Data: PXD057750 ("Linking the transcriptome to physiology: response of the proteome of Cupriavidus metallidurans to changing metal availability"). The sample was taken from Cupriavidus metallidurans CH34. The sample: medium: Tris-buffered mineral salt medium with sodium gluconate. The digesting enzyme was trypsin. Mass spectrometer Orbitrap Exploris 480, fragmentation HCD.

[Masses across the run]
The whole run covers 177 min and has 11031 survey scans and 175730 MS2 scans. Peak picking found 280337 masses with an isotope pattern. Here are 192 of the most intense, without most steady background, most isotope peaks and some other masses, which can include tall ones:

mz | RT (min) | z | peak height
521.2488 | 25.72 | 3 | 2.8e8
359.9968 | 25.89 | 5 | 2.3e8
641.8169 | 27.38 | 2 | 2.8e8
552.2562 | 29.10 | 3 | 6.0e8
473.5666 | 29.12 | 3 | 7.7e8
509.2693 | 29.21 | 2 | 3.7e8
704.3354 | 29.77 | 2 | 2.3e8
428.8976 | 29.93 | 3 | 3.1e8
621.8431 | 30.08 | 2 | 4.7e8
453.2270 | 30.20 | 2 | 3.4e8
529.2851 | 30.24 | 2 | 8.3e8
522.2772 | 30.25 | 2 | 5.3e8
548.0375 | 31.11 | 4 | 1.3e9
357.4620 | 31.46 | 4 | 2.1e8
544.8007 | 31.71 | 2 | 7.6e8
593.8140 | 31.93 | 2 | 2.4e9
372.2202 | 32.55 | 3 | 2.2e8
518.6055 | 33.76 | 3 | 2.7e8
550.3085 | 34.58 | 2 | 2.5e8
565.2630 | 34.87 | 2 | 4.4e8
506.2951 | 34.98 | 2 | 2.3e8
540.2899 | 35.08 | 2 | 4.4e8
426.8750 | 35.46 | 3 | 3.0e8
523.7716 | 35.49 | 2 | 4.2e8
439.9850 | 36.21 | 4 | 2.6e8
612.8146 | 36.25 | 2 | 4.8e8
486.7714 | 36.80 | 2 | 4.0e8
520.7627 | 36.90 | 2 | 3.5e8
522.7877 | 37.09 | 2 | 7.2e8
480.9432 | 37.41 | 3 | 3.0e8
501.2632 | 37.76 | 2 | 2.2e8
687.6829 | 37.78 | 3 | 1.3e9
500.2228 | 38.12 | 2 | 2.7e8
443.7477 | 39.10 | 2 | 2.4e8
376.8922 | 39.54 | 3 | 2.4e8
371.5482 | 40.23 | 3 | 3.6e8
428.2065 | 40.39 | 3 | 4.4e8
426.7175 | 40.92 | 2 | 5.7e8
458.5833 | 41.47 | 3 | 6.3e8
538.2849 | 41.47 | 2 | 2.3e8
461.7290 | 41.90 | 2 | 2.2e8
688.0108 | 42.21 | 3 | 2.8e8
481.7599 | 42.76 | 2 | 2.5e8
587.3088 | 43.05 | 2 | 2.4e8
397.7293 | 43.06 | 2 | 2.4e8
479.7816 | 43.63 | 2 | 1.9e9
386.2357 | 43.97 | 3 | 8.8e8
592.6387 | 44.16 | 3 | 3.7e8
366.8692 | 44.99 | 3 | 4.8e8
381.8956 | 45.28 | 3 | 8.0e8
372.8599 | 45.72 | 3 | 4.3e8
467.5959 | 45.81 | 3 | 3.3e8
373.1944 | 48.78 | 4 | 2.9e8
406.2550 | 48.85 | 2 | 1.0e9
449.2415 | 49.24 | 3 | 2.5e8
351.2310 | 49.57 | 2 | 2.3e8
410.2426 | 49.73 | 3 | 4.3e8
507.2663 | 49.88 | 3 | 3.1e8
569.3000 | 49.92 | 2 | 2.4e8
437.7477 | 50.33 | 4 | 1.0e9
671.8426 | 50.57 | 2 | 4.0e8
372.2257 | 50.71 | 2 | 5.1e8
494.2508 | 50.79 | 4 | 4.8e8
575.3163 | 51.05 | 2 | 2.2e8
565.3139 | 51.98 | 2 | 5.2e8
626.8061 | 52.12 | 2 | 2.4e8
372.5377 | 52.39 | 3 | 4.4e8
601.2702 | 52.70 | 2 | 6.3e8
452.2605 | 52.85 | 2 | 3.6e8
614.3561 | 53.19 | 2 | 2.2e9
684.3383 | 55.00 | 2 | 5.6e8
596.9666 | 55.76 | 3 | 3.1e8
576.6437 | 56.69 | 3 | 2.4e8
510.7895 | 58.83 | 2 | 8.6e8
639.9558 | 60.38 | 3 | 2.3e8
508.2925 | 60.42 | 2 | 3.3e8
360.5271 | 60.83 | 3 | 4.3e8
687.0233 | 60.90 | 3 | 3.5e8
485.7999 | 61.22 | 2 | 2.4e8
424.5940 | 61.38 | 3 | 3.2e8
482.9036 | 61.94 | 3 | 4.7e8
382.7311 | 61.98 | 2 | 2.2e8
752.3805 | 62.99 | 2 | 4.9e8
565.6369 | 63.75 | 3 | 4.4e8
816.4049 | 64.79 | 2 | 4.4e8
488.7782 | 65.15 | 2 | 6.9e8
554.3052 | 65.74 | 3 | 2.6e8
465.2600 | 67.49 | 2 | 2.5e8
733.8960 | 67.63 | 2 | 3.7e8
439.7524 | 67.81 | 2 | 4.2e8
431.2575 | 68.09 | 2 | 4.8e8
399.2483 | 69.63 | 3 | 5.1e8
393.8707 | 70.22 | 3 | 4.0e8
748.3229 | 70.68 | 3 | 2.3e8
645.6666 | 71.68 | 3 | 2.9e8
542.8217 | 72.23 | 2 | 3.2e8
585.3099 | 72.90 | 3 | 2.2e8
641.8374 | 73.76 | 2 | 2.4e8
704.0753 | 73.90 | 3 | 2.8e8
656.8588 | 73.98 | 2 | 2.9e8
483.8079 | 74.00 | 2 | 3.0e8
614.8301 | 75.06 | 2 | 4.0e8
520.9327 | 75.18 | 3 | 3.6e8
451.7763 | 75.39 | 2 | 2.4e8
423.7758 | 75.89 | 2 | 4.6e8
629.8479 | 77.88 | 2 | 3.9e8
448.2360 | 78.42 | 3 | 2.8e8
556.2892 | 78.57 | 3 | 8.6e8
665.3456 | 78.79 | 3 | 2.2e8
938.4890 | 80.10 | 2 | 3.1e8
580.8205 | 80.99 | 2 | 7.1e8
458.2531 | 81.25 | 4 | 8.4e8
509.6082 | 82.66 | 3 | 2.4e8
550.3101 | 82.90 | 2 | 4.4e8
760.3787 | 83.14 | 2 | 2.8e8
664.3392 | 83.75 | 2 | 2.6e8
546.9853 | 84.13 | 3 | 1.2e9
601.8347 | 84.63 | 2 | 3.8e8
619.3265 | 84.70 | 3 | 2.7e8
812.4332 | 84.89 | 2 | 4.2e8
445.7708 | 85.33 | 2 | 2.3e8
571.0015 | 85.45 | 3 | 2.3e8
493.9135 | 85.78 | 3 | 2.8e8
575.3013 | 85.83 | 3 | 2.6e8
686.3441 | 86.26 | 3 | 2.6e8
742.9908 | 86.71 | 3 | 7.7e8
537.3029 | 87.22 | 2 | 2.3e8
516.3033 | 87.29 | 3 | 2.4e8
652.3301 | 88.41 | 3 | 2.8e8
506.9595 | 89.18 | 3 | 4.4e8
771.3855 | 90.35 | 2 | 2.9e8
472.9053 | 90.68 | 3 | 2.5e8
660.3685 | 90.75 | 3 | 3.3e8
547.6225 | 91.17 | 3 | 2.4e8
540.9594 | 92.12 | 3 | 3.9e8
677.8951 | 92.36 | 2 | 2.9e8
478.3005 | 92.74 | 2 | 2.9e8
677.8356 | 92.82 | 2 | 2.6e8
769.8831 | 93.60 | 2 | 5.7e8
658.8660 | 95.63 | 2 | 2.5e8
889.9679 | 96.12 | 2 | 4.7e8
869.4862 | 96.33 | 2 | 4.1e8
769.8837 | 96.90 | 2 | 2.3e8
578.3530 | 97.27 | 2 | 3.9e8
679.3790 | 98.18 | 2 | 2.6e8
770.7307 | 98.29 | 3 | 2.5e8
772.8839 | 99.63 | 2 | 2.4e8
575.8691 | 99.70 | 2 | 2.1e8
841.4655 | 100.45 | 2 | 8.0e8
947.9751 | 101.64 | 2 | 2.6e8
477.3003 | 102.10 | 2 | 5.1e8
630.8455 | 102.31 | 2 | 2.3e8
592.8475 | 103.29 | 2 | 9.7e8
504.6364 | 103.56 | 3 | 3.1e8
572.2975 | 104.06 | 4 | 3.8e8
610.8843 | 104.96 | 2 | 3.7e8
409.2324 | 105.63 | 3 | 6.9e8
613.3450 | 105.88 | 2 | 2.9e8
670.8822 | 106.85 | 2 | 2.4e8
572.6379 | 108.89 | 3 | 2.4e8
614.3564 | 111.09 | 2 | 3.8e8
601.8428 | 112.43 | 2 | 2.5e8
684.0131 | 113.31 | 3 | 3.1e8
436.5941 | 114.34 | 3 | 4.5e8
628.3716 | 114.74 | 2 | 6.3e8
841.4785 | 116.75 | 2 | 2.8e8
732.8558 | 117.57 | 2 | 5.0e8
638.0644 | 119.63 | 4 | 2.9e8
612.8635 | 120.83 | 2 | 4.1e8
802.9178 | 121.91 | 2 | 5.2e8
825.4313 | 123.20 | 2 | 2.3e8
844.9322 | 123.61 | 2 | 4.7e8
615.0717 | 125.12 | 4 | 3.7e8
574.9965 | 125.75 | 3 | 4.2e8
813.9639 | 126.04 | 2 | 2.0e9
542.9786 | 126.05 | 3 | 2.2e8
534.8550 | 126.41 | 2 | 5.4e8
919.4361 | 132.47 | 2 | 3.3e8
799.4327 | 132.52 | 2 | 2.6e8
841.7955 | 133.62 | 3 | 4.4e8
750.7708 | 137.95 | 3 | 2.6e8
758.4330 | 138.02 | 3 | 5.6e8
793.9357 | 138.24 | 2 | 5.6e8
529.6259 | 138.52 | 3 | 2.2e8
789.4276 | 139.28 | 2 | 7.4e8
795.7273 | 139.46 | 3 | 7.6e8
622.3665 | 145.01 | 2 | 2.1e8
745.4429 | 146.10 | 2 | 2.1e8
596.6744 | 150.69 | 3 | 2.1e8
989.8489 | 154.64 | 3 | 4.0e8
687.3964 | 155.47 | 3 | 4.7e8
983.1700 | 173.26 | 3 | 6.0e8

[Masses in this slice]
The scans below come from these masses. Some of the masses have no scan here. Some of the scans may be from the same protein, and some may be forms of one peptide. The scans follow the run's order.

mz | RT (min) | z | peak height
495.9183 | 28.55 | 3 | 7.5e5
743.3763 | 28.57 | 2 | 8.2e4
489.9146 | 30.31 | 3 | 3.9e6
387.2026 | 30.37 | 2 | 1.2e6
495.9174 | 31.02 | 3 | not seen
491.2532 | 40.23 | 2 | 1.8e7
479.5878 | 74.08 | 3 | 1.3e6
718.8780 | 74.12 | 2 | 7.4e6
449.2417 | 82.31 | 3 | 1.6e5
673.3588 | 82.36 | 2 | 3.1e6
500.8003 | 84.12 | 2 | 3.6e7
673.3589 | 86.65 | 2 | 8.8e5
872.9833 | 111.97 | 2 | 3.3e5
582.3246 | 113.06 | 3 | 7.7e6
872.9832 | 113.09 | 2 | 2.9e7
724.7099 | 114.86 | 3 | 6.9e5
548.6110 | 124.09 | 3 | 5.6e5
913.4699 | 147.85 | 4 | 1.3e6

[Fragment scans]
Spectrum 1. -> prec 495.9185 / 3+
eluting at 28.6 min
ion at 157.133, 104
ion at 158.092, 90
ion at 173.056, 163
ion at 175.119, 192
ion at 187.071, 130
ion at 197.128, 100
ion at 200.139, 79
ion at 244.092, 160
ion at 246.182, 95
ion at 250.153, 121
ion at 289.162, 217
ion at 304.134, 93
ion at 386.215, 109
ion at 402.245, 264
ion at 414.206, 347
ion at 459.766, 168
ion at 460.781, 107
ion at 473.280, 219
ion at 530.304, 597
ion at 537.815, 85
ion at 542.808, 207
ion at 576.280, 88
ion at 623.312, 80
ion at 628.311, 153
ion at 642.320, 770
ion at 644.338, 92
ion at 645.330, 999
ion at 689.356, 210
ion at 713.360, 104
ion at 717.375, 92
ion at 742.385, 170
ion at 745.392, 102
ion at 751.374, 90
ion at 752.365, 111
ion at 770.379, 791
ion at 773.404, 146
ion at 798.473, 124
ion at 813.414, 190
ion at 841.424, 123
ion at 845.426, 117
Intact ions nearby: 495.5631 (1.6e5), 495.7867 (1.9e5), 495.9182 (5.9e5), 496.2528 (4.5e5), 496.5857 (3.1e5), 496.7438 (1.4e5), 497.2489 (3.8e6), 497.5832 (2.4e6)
Matches:
* RQEIDAGADGALNR [0.99]
From: Ysc84 actin-binding domain-containing protein (Rmet_0421, Q1LRB9)
Assignments:
* 158.09 = y1-NH3
* 173.06 = internal DG
* 175.12 = y1
* 187.07 = internal DA
* 244.09 = internal DAG
* 289.16 = y2
* 386.22 = a3
* 402.25 = y3
* 414.21 = b3
* 473.28 = y4
* 530.30 = y5
* 628.31 = y6-NH3
* 642.32 = b5
* 645.33 = y6
* 713.36 = b6
* 742.39 = a7
* 752.37 = b7-H2O
* 770.38 = b7
* 841.42 = b8

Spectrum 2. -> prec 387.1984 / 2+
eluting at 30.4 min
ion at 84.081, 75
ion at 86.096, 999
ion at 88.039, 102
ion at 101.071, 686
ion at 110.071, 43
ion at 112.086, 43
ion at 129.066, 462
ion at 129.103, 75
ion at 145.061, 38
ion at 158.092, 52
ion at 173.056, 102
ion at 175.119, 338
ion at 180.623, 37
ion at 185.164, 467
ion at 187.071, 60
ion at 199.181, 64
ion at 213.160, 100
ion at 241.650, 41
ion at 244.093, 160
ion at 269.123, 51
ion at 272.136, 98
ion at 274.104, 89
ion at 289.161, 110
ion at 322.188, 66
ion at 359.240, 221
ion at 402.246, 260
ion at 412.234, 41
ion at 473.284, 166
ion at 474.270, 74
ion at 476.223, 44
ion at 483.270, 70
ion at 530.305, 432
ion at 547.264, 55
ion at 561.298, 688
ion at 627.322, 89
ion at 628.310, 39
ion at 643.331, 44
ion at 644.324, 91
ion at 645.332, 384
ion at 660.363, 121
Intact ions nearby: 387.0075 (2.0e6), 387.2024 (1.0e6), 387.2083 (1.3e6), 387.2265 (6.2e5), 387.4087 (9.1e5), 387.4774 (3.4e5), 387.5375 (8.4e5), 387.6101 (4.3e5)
Compared with scan 1, the neutral mass is about 712.35 Da lighter. Shared peaks include scan 1's y1, y2, y3, y4, y5 and y6.
Matches:
* GADGALNR [0.99]
From: Ysc84 actin-binding domain-containing protein (Rmet_0421, Q1LRB9)
Assignments:
* 86.10 = Imm-L/I
* 88.04 = Imm-D
* 101.07 = a2
* 112.09 = Imm-R-NH3
* 129.07 = b2
* 145.06 = internal DG-CO
* 158.09 = y1-NH3
* 173.06 = internal DG
* 175.12 = y1
* 187.07 = internal AD
* 244.09 = b3
* 272.14 = y2-NH3
* 289.16 = y2
* 402.25 = y3
* 473.28 = y4
* 530.31 = y5
* 627.32 = y6-H2O
* 628.31 = y6-NH3
* 645.33 = y6

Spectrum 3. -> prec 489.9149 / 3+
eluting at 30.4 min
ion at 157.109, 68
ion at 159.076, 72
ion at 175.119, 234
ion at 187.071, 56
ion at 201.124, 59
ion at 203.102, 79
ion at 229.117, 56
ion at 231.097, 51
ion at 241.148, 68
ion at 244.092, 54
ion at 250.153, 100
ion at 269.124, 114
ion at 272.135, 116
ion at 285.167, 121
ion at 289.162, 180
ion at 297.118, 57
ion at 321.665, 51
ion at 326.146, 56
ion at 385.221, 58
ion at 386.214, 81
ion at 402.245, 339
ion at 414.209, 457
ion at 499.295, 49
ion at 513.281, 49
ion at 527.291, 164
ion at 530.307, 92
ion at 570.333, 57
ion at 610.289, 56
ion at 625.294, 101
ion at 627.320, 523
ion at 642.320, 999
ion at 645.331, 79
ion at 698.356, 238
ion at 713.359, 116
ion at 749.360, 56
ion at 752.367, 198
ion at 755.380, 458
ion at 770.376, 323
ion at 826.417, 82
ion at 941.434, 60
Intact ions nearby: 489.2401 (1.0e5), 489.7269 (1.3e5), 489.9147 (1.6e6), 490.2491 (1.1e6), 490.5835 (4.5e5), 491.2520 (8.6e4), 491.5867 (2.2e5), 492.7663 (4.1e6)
Compared with scan 1, the neutral mass is about 18.01 Da lighter. Shared peaks include scan 1's b3, b5, b6, b7, y1, y2, y3 and y5. Moved by the same mass: that scan's y6 to 627.32.
Matches:
* RQEIDAGAD[Dehydrated]GALNR [0.90]
From: Ysc84 actin-binding domain-containing protein (Rmet_0421, Q1LRB9)
Assignments:
* 157.11 = y1-H2O
* 159.08 = internal DA-CO
* 175.12 = y1
* 187.07 = internal DA
* 201.12 = internal ID-CO
* 229.12 = internal ID
* 244.09 = internal DAG
* 272.14 = y2-NH3
* 285.17 = b2
* 289.16 = y2
* 297.12 = internal AGAD[Dehydrated]
* 321.67 = b5 2+
* 385.22 = y3-NH3
* 386.21 = a3
* 402.25 = y3
* 414.21 = b3
* 499.30 = a4
* 513.28 = y5-NH3
* 527.29 = b4
* 530.31 = y5
* 610.29 = y6-NH3
* 625.29 = b5-NH3
* 627.32 = y6
* 642.32 = b5
* 698.36 = y7
* 713.36 = b6
* 752.37 = b7-H2O
* 755.38 = y8
* 770.38 = b7
* 826.42 = y9
* 941.43 = y10

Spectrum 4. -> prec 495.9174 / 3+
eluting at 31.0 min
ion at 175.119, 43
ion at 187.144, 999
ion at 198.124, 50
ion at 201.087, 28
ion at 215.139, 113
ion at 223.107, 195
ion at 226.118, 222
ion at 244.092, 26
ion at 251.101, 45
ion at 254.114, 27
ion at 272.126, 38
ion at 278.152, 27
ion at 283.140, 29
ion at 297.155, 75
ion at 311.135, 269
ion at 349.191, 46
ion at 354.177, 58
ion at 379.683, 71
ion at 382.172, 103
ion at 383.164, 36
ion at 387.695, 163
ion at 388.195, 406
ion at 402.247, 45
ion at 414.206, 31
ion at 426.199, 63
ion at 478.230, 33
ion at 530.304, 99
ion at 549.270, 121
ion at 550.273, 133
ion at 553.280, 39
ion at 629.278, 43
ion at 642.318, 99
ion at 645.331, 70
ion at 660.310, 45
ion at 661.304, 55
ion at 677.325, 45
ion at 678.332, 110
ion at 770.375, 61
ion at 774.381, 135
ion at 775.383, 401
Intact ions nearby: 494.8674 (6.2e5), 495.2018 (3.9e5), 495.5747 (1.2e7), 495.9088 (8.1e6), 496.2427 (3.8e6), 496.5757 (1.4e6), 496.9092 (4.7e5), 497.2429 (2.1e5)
The same precursor as scan 1, but 2 min later. The peaks in common include scan 1's b3, b5, b7, y1, y3, y5 and y6.
Matches:
* RQEIDAGADGALNR [0.90]
From: Ysc84 actin-binding domain-containing protein (Rmet_0421, Q1LRB9)
Assignments:
* 175.12 = y1
* 402.25 = y3
* 414.21 = b3
* 530.30 = y5
* 642.32 = b5
* 645.33 = y6
* 770.38 = b7
Likely interfering peptide: TIPQAEAMK (2+, m/z 494.76): b2 215.14, y2 278.15, y3 349.19, y4 478.23, y5 549.27, y6 677.33, y7 774.38

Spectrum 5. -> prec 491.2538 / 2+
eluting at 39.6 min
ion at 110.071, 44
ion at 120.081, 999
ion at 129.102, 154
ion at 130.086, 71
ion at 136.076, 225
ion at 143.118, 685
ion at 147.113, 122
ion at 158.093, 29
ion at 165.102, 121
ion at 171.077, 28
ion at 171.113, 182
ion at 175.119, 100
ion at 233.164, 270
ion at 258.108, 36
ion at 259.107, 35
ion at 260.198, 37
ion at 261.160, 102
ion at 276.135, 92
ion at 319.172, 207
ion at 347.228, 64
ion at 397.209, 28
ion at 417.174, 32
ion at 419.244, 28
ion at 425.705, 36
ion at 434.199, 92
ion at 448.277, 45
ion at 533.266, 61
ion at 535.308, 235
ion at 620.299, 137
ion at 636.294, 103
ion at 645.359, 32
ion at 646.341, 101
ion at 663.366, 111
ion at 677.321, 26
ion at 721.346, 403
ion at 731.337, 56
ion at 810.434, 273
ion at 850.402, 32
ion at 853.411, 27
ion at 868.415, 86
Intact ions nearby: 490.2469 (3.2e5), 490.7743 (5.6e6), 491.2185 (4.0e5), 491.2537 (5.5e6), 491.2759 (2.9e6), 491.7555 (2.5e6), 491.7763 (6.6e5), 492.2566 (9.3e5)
Matches:
* LFTSVN[Deamidated]GSR [0.99]
From: Ysc84 actin-binding domain-containing protein (Rmet_0421, Q1LRB9)
Assignments:
* 120.08 = Imm-F
* 158.09 = y1-NH3
* 175.12 = y1
* 233.16 = a2
* 261.16 = b2
* 319.17 = y3
* 417.17 = y4-NH3
* 425.71 = y8-H2O 2+
* 434.20 = y4
* 533.27 = y5
* 620.30 = y6
* 721.35 = y7
* 850.40 = y8-H2O
* 868.42 = y8

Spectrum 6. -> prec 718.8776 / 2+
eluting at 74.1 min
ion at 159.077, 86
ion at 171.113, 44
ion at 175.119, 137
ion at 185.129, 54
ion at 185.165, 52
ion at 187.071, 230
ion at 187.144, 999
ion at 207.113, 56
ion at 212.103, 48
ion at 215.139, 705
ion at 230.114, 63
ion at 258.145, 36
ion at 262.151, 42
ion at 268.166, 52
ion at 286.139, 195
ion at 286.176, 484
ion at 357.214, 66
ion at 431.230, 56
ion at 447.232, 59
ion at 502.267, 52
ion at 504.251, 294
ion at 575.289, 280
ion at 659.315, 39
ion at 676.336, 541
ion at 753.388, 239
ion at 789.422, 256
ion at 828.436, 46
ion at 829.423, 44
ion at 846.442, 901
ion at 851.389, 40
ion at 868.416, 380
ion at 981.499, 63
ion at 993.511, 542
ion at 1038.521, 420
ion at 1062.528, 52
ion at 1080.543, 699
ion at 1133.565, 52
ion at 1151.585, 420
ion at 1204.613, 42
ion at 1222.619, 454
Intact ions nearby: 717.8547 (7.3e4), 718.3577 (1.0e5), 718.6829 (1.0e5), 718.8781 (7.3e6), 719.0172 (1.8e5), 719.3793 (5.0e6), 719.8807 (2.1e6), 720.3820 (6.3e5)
Matches:
* TLAASFGLTAGGQSR [0.99]
From: Ysc84 actin-binding domain-containing protein (Rmet_0421, Q1LRB9)
Assignments:
* 159.08 = internal AS
* 171.11 = internal GL
* 175.12 = y1
* 185.13 = internal LA
* 187.14 = a2
* 212.10 = internal AAS-H2O
* 215.14 = b2
* 230.11 = internal AAS
* 262.15 = y2
* 268.17 = b3-H2O
* 286.18 = b3
* 357.21 = b4
* 447.23 = y4
* 504.25 = y5
* 575.29 = y6
* 659.32 = y7-NH3
* 676.34 = y7
* 789.42 = y8
* 828.44 = y9-H2O
* 829.42 = y9-NH3
* 846.44 = y9
* 993.51 = y10
* 1062.53 = y11-H2O
* 1080.54 = y11
* 1133.57 = y12-H2O
* 1151.59 = y12
* 1204.61 = y13-H2O
* 1222.62 = y13

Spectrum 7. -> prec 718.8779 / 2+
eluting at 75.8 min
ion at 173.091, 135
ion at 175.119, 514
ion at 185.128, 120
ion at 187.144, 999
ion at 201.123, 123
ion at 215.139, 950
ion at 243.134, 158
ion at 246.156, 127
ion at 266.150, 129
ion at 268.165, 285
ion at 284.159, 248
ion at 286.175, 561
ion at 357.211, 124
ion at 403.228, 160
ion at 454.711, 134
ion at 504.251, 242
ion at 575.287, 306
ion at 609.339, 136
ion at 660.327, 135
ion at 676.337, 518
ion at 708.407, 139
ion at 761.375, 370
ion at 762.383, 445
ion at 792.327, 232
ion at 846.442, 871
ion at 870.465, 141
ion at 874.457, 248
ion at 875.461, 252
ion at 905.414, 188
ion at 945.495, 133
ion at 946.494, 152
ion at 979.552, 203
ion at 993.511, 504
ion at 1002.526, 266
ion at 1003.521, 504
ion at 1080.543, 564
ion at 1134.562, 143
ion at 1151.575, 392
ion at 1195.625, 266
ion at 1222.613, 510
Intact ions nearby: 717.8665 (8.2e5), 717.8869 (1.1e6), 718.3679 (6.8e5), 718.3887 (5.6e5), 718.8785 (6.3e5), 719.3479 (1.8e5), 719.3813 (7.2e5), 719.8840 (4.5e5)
The same precursor as scan 6, but 2 min later. The peaks in common include scan 6's y5, y6, y7, y9, y10, y11, y12 and y13.
Matches:
* TLAASFGLTAGGQSR [0.99]
From: Ysc84 actin-binding domain-containing protein (Rmet_0421, Q1LRB9)
Assignments:
* 173.09 = internal TA
* 175.12 = y1
* 185.13 = internal LA
* 187.14 = a2
* 215.14 = b2
* 268.17 = b3-H2O
* 286.18 = b3
* 357.21 = b4
* 504.25 = y5
* 575.29 = y6
* 676.34 = y7
* 846.44 = y9
* 993.51 = y10
* 1080.54 = y11
* 1134.56 = y12-NH3
* 1151.58 = y12
* 1222.61 = y13
Likely interfering peptide: ISTMGAITAADIDR (2+, m/z 717.87): b2 201.12, y3 403.23, y6 660.33, y7 761.38, y8 874.46, y9 945.50, y10 1002.53

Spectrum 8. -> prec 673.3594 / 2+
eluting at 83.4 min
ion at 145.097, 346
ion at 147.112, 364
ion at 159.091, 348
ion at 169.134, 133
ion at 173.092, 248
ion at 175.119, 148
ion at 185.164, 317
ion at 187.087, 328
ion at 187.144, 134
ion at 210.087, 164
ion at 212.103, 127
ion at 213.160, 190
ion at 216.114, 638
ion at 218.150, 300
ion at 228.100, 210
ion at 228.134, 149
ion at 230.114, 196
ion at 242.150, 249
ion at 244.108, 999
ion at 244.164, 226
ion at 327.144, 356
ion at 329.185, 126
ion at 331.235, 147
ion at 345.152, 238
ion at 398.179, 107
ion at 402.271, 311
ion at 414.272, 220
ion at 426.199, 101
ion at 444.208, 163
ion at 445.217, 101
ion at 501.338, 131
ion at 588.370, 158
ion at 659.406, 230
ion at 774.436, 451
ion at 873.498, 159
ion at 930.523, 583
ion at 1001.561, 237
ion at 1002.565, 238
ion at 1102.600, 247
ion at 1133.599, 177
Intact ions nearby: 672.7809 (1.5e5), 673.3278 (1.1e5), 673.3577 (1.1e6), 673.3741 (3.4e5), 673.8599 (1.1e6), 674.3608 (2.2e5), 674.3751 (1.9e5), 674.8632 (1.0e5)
Matches:
* GWTAGVDASVALAK [0.99]
From: Ysc84 actin-binding domain-containing protein (Rmet_0421, Q1LRB9)
Assignments:
* 145.10 = internal TA-CO
* 147.11 = y1
* 159.09 = Imm-W
* 173.09 = internal TA
* 212.10 = internal TAG-H2O
* 216.11 = a2
* 218.15 = y2
* 228.13 = internal AGV
* 230.11 = internal TAG
* 244.11 = b2
* 327.14 = b3-H2O
* 331.24 = y3
* 345.15 = b3
* 398.18 = b4-H2O
* 402.27 = y4
* 501.34 = y5
* 588.37 = y6
* 659.41 = y7
* 774.44 = y8
* 873.50 = y9
* 930.52 = y10
* 1001.56 = y11
* 1002.57 = y11 isotope
* 1102.60 = y12

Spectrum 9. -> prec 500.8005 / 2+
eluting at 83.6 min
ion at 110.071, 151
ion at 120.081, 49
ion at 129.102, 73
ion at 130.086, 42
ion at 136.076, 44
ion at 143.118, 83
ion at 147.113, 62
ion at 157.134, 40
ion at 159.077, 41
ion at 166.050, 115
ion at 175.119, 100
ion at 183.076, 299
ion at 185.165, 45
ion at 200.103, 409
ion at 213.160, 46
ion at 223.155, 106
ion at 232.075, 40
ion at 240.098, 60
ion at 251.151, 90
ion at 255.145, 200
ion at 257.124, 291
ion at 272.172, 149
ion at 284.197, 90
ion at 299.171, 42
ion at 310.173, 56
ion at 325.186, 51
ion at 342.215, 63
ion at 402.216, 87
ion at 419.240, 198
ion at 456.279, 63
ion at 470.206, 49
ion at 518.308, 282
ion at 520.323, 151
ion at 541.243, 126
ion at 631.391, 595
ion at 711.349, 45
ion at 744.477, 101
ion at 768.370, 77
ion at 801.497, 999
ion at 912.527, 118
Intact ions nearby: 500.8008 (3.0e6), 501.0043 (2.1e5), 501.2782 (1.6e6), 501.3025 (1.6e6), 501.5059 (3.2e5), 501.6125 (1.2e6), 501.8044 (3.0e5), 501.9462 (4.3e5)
Matches:
* AQGILVFPR [0.99]
From: Ysc84 actin-binding domain-containing protein (Rmet_0421, Q1LRB9)
Assignments:
* 120.08 = Imm-F
* 175.12 = y1
* 183.08 = b2-NH3
* 185.17 = internal LV-CO
* 200.10 = b2
* 213.16 = internal LV
* 240.10 = b3-NH3
* 255.15 = y2-NH3
* 257.12 = b3
* 272.17 = y2
* 284.20 = internal GIL
* 299.17 = internal QGI
* 402.22 = y3-NH3
* 419.24 = y3
* 518.31 = y4
* 631.39 = y5
* 744.48 = y6
* 801.50 = y7
* 912.53 = y8-NH3
Likely interfering peptide: HIVLGLTGGIAC[Carbamidomethyl]YK (3+, m/z 501.28): y1 147.11, b2 251.15, y2 310.17, y3 470.21, b5 520.32, y4 541.24, y6 711.35, y7 768.37

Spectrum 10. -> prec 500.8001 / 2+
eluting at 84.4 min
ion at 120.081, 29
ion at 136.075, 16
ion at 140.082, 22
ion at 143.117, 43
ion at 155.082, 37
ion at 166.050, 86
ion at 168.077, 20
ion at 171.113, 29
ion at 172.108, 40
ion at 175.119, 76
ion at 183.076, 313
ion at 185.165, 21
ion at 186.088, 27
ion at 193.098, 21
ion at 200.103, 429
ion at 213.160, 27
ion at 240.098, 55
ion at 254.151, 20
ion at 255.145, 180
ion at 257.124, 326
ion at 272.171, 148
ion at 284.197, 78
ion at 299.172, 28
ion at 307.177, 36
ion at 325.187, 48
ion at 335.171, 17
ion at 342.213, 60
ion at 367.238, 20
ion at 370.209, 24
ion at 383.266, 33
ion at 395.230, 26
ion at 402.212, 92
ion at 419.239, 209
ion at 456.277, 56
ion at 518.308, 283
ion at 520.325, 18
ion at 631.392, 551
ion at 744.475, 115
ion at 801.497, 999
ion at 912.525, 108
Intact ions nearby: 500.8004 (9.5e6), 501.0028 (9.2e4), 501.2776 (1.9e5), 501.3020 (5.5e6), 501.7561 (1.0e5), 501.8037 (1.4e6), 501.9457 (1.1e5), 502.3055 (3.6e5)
The same precursor as scan 9. Recurring here: that scan's b3, y1, y2, y3, y4, y5, y6 and y7.
Matches:
* AQGILVFPR [0.99]
From: Ysc84 actin-binding domain-containing protein (Rmet_0421, Q1LRB9)
Assignments:
* 120.08 = Imm-F
* 143.12 = internal GI-CO
* 171.11 = internal GI
* 172.11 = a2
* 175.12 = y1
* 183.08 = b2-NH3
* 185.17 = internal LV-CO
* 186.09 = internal QG
* 200.10 = b2
* 213.16 = internal LV
* 240.10 = b3-NH3
* 255.15 = y2-NH3
* 257.12 = b3
* 272.17 = y2
* 284.20 = internal GIL
* 299.17 = internal QGI
* 342.21 = a4
* 370.21 = b4
* 383.27 = internal GILV
* 402.21 = y3-NH3
* 419.24 = y3
* 518.31 = y4
* 631.39 = y5
* 744.48 = y6
* 801.50 = y7
* 912.53 = y8-NH3

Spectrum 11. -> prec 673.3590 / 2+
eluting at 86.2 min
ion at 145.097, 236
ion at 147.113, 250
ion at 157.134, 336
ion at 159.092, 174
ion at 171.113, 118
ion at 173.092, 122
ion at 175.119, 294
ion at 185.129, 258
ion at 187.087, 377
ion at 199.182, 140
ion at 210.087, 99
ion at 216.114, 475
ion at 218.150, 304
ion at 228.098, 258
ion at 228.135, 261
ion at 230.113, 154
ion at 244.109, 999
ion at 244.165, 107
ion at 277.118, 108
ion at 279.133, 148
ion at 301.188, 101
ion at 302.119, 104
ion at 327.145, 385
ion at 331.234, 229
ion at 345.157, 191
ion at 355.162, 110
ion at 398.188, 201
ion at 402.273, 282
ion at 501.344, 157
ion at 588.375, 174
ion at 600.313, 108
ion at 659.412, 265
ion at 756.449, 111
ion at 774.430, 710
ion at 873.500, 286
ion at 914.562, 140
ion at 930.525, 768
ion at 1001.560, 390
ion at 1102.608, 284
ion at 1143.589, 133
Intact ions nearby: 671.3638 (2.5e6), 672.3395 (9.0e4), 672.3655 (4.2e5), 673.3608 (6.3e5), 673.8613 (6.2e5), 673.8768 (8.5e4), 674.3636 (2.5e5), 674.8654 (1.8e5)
The same precursor as scan 8, but 3 min later. Recurring here: that scan's y5, y6, y7, y8, y9, y10, y11 and y12.
Matches:
* GWTAGVDASVALAK [0.99]
From: Ysc84 actin-binding domain-containing protein (Rmet_0421, Q1LRB9)
Assignments:
* 145.10 = internal TA-CO
* 147.11 = y1
* 157.13 = internal AL-CO
* 159.09 = Imm-W
* 171.11 = internal VA
* 173.09 = internal TA
* 185.13 = internal AL
* 216.11 = a2
* 218.15 = y2
* 228.14 = internal AGV
* 230.11 = internal TAG
* 244.11 = b2
* 327.15 = b3-H2O
* 331.23 = y3
* 345.16 = b3
* 398.19 = b4-H2O
* 402.27 = y4
* 501.34 = y5
* 588.38 = y6
* 659.41 = y7
* 774.43 = y8
* 873.50 = y9
* 930.53 = y10
* 1001.56 = y11
* 1102.61 = y12

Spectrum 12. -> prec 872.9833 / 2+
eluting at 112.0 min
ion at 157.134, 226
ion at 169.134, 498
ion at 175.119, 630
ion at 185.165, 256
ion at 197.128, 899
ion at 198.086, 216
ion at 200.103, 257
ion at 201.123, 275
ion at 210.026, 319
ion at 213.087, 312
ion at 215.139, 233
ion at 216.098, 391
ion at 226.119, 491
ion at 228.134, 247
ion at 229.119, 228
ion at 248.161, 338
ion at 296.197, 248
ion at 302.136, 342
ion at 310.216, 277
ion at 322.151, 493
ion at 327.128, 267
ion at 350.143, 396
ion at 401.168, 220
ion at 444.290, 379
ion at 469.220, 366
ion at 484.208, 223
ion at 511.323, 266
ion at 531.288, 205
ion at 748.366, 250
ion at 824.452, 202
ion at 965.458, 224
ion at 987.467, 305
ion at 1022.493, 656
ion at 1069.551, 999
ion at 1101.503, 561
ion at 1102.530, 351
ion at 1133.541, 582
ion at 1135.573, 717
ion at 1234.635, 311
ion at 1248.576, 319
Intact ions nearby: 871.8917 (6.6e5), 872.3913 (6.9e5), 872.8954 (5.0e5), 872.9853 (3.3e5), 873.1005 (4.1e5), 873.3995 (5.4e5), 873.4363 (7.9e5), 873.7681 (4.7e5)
Matches:
* VLAGGLVIGGEYGDGVLR [0.90]
From: Ysc84 actin-binding domain-containing protein (Rmet_0421, Q1LRB9)
Assignments:
* 175.12 = y1
* 185.17 = a2
* 228.13 = internal GGL
* 444.29 = y4
* 511.32 = b6
* 965.46 = y9
* 1022.49 = y10
* 1135.57 = y11
* 1234.64 = y12

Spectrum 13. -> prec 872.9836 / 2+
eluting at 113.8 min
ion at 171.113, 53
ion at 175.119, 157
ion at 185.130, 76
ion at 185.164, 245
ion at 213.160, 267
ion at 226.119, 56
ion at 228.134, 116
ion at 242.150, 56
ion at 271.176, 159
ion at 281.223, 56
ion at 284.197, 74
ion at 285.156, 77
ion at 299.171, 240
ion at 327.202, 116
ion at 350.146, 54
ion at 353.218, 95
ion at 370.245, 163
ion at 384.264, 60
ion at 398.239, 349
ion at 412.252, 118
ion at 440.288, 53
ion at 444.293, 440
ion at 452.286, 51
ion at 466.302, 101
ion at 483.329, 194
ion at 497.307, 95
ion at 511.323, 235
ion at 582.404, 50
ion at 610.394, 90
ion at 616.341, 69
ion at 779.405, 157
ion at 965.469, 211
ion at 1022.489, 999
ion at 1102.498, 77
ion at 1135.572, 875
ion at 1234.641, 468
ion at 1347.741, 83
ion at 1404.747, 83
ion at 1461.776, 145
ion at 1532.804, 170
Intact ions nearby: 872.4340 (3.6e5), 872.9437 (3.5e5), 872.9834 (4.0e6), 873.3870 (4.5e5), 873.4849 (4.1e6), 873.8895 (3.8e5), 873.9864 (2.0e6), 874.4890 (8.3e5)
The same precursor as scan 12, but 2 min later. Shared peaks include scan 12's b6, y1, y4, y9, y10, y11 and y12.
Matches:
* VLAGGLVIGGEYGDGVLR [0.99]
From: Ysc84 actin-binding domain-containing protein (Rmet_0421, Q1LRB9)
Assignments:
* 171.11 = internal GL
* 175.12 = y1
* 185.13 = internal LA
* 185.16 = a2
* 213.16 = b2
* 228.13 = internal GGL
* 242.15 = internal LAG
* 271.18 = y2-NH3
* 284.20 = b3
* 299.17 = internal LAGG
* 327.20 = internal GGLV
* 370.25 = y3-NH3
* 398.24 = b5
* 444.29 = y4
* 483.33 = a6
* 511.32 = b6
* 610.39 = b7
* 616.34 = y6
* 779.41 = y7
* 965.47 = y9
* 1022.49 = y10
* 1135.57 = y11
* 1234.64 = y12
* 1404.75 = y14
* 1461.78 = y15
* 1532.80 = y16

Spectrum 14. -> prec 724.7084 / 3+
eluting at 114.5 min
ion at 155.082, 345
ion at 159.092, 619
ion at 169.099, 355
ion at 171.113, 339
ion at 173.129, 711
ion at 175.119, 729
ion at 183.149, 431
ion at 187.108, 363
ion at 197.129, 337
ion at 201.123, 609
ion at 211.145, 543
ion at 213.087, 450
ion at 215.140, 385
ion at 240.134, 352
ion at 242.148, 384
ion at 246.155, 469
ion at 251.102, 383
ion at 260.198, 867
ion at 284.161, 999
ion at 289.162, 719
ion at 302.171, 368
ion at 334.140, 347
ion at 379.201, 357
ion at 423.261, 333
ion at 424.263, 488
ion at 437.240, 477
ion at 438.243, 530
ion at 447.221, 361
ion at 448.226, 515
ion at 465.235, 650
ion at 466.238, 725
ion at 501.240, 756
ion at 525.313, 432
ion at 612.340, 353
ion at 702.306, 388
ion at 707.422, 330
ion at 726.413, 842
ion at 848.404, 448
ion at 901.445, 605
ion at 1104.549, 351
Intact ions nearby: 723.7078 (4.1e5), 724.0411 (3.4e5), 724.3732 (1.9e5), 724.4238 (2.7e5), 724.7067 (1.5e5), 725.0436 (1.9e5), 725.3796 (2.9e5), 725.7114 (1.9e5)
Matches: no confident match

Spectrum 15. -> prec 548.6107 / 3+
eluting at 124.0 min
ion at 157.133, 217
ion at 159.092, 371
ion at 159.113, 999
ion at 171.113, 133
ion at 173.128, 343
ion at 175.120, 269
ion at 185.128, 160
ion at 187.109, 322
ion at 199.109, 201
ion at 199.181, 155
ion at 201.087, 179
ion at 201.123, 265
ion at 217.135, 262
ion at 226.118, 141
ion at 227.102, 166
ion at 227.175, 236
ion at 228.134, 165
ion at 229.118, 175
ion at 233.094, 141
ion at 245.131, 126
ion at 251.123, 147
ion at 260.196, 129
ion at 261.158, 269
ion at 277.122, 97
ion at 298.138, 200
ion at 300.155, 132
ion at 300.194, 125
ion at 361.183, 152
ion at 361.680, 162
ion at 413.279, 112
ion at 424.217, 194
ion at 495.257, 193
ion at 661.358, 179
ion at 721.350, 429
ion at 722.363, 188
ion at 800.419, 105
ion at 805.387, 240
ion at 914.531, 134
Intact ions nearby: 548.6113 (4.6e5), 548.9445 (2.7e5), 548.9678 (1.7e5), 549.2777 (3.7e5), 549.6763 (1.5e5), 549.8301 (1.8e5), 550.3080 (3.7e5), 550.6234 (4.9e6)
Matches:
* SVIIMFMTPEAYNK [0.99]
From: Ysc84 actin-binding domain-containing protein (Rmet_0421, Q1LRB9)
Assignments:
* 159.11 = a2
* 187.11 = b2
* 261.16 = y2
* 300.19 = b3
* 361.18 = y6 2+
* 413.28 = b4
* 424.22 = y3
* 495.26 = y4
* 721.35 = y6
* 805.39 = y7-NH3

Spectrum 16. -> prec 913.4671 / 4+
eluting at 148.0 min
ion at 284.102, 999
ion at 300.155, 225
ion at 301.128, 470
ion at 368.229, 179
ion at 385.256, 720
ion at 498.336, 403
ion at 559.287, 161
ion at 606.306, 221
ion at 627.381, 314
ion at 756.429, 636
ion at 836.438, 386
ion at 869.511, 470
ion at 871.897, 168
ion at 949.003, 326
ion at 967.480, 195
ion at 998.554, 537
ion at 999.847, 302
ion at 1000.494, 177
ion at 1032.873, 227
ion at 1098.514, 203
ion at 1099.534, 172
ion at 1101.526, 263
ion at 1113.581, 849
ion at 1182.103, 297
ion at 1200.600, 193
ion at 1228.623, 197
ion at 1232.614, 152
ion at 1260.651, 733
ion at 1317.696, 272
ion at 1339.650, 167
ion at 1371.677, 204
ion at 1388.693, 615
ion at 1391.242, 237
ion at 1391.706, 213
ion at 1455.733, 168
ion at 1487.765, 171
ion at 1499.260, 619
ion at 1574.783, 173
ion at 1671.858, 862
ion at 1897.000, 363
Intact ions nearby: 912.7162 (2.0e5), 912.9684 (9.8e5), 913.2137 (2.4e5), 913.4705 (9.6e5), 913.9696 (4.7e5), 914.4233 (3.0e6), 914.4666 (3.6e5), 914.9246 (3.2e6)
Matches:
* VGAN[Deamidated]GKVDTVTGQQPVIGFVQTNAGLMFDVSLDGSK [0.40]
From: Ysc84 actin-binding domain-containing protein (Rmet_0421, Q1LRB9), if the peptide is right
Assignments:
* 606.31 = y6
* 967.48 = y9
* 1098.51 = y10
* 1228.62 = b13
* 1339.65 = y13
* 1671.86 = b33-H2O 2+

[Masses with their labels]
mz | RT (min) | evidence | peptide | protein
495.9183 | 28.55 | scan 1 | RQEIDAGADGALNR | Ysc84 actin-binding domain-containing protein (Q1LRB9)
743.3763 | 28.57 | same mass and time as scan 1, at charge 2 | RQEIDAGADGALNR | Ysc84 actin-binding domain-containing protein (Q1LRB9)
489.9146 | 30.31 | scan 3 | RQEIDAGAD[Dehydrated]GALNR | Ysc84 actin-binding domain-containing protein (Q1LRB9)
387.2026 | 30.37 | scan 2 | GADGALNR | Ysc84 actin-binding domain-containing protein (Q1LRB9)
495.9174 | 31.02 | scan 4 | RQEIDAGADGALNR | Ysc84 actin-binding domain-containing protein (Q1LRB9)
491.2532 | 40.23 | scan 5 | LFTSVN[Deamidated]GSR | Ysc84 actin-binding domain-containing protein (Q1LRB9)
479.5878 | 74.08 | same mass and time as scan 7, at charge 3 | TLAASFGLTAGGQSR | Ysc84 actin-binding domain-containing protein (Q1LRB9)
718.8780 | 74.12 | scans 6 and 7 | TLAASFGLTAGGQSR | Ysc84 actin-binding domain-containing protein (Q1LRB9)
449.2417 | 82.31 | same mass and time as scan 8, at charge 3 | GWTAGVDASVALAK | Ysc84 actin-binding domain-containing protein (Q1LRB9)
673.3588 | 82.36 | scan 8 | GWTAGVDASVALAK | Ysc84 actin-binding domain-containing protein (Q1LRB9)
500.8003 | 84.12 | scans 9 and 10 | AQGILVFPR | Ysc84 actin-binding domain-containing protein (Q1LRB9)
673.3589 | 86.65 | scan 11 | GWTAGVDASVALAK | Ysc84 actin-binding domain-containing protein (Q1LRB9)
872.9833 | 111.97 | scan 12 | VLAGGLVIGGEYGDGVLR | Ysc84 actin-binding domain-containing protein (Q1LRB9)
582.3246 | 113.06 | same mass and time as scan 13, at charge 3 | VLAGGLVIGGEYGDGVLR | Ysc84 actin-binding domain-containing protein (Q1LRB9)
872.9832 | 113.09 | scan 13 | VLAGGLVIGGEYGDGVLR | Ysc84 actin-binding domain-containing protein (Q1LRB9)
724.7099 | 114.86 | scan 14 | unassigned | -
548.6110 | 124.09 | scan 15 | SVIIMFMTPEAYNK | Ysc84 actin-binding domain-containing protein (Q1LRB9)
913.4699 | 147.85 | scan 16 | VGAN[Deamidated]GKVDTVTGQQPVIGFVQTNAGLMFDVSLDGSK (only a guess) | Ysc84 actin-binding domain-containing protein (Q1LRB9), if the peptide is right

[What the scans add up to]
- Scans 1, 2, 3, 4, 5, 6, 7, 8, 9, 10, 11, 12, 13 and 15: 8 peptides of Ysc84 actin-binding domain-containing protein (Rmet_0421, Q1LRB9). These scans cover residues 40-62, 68-94, 105-133 and 139-152 of its 194 residues. Scan 16 may belong here too.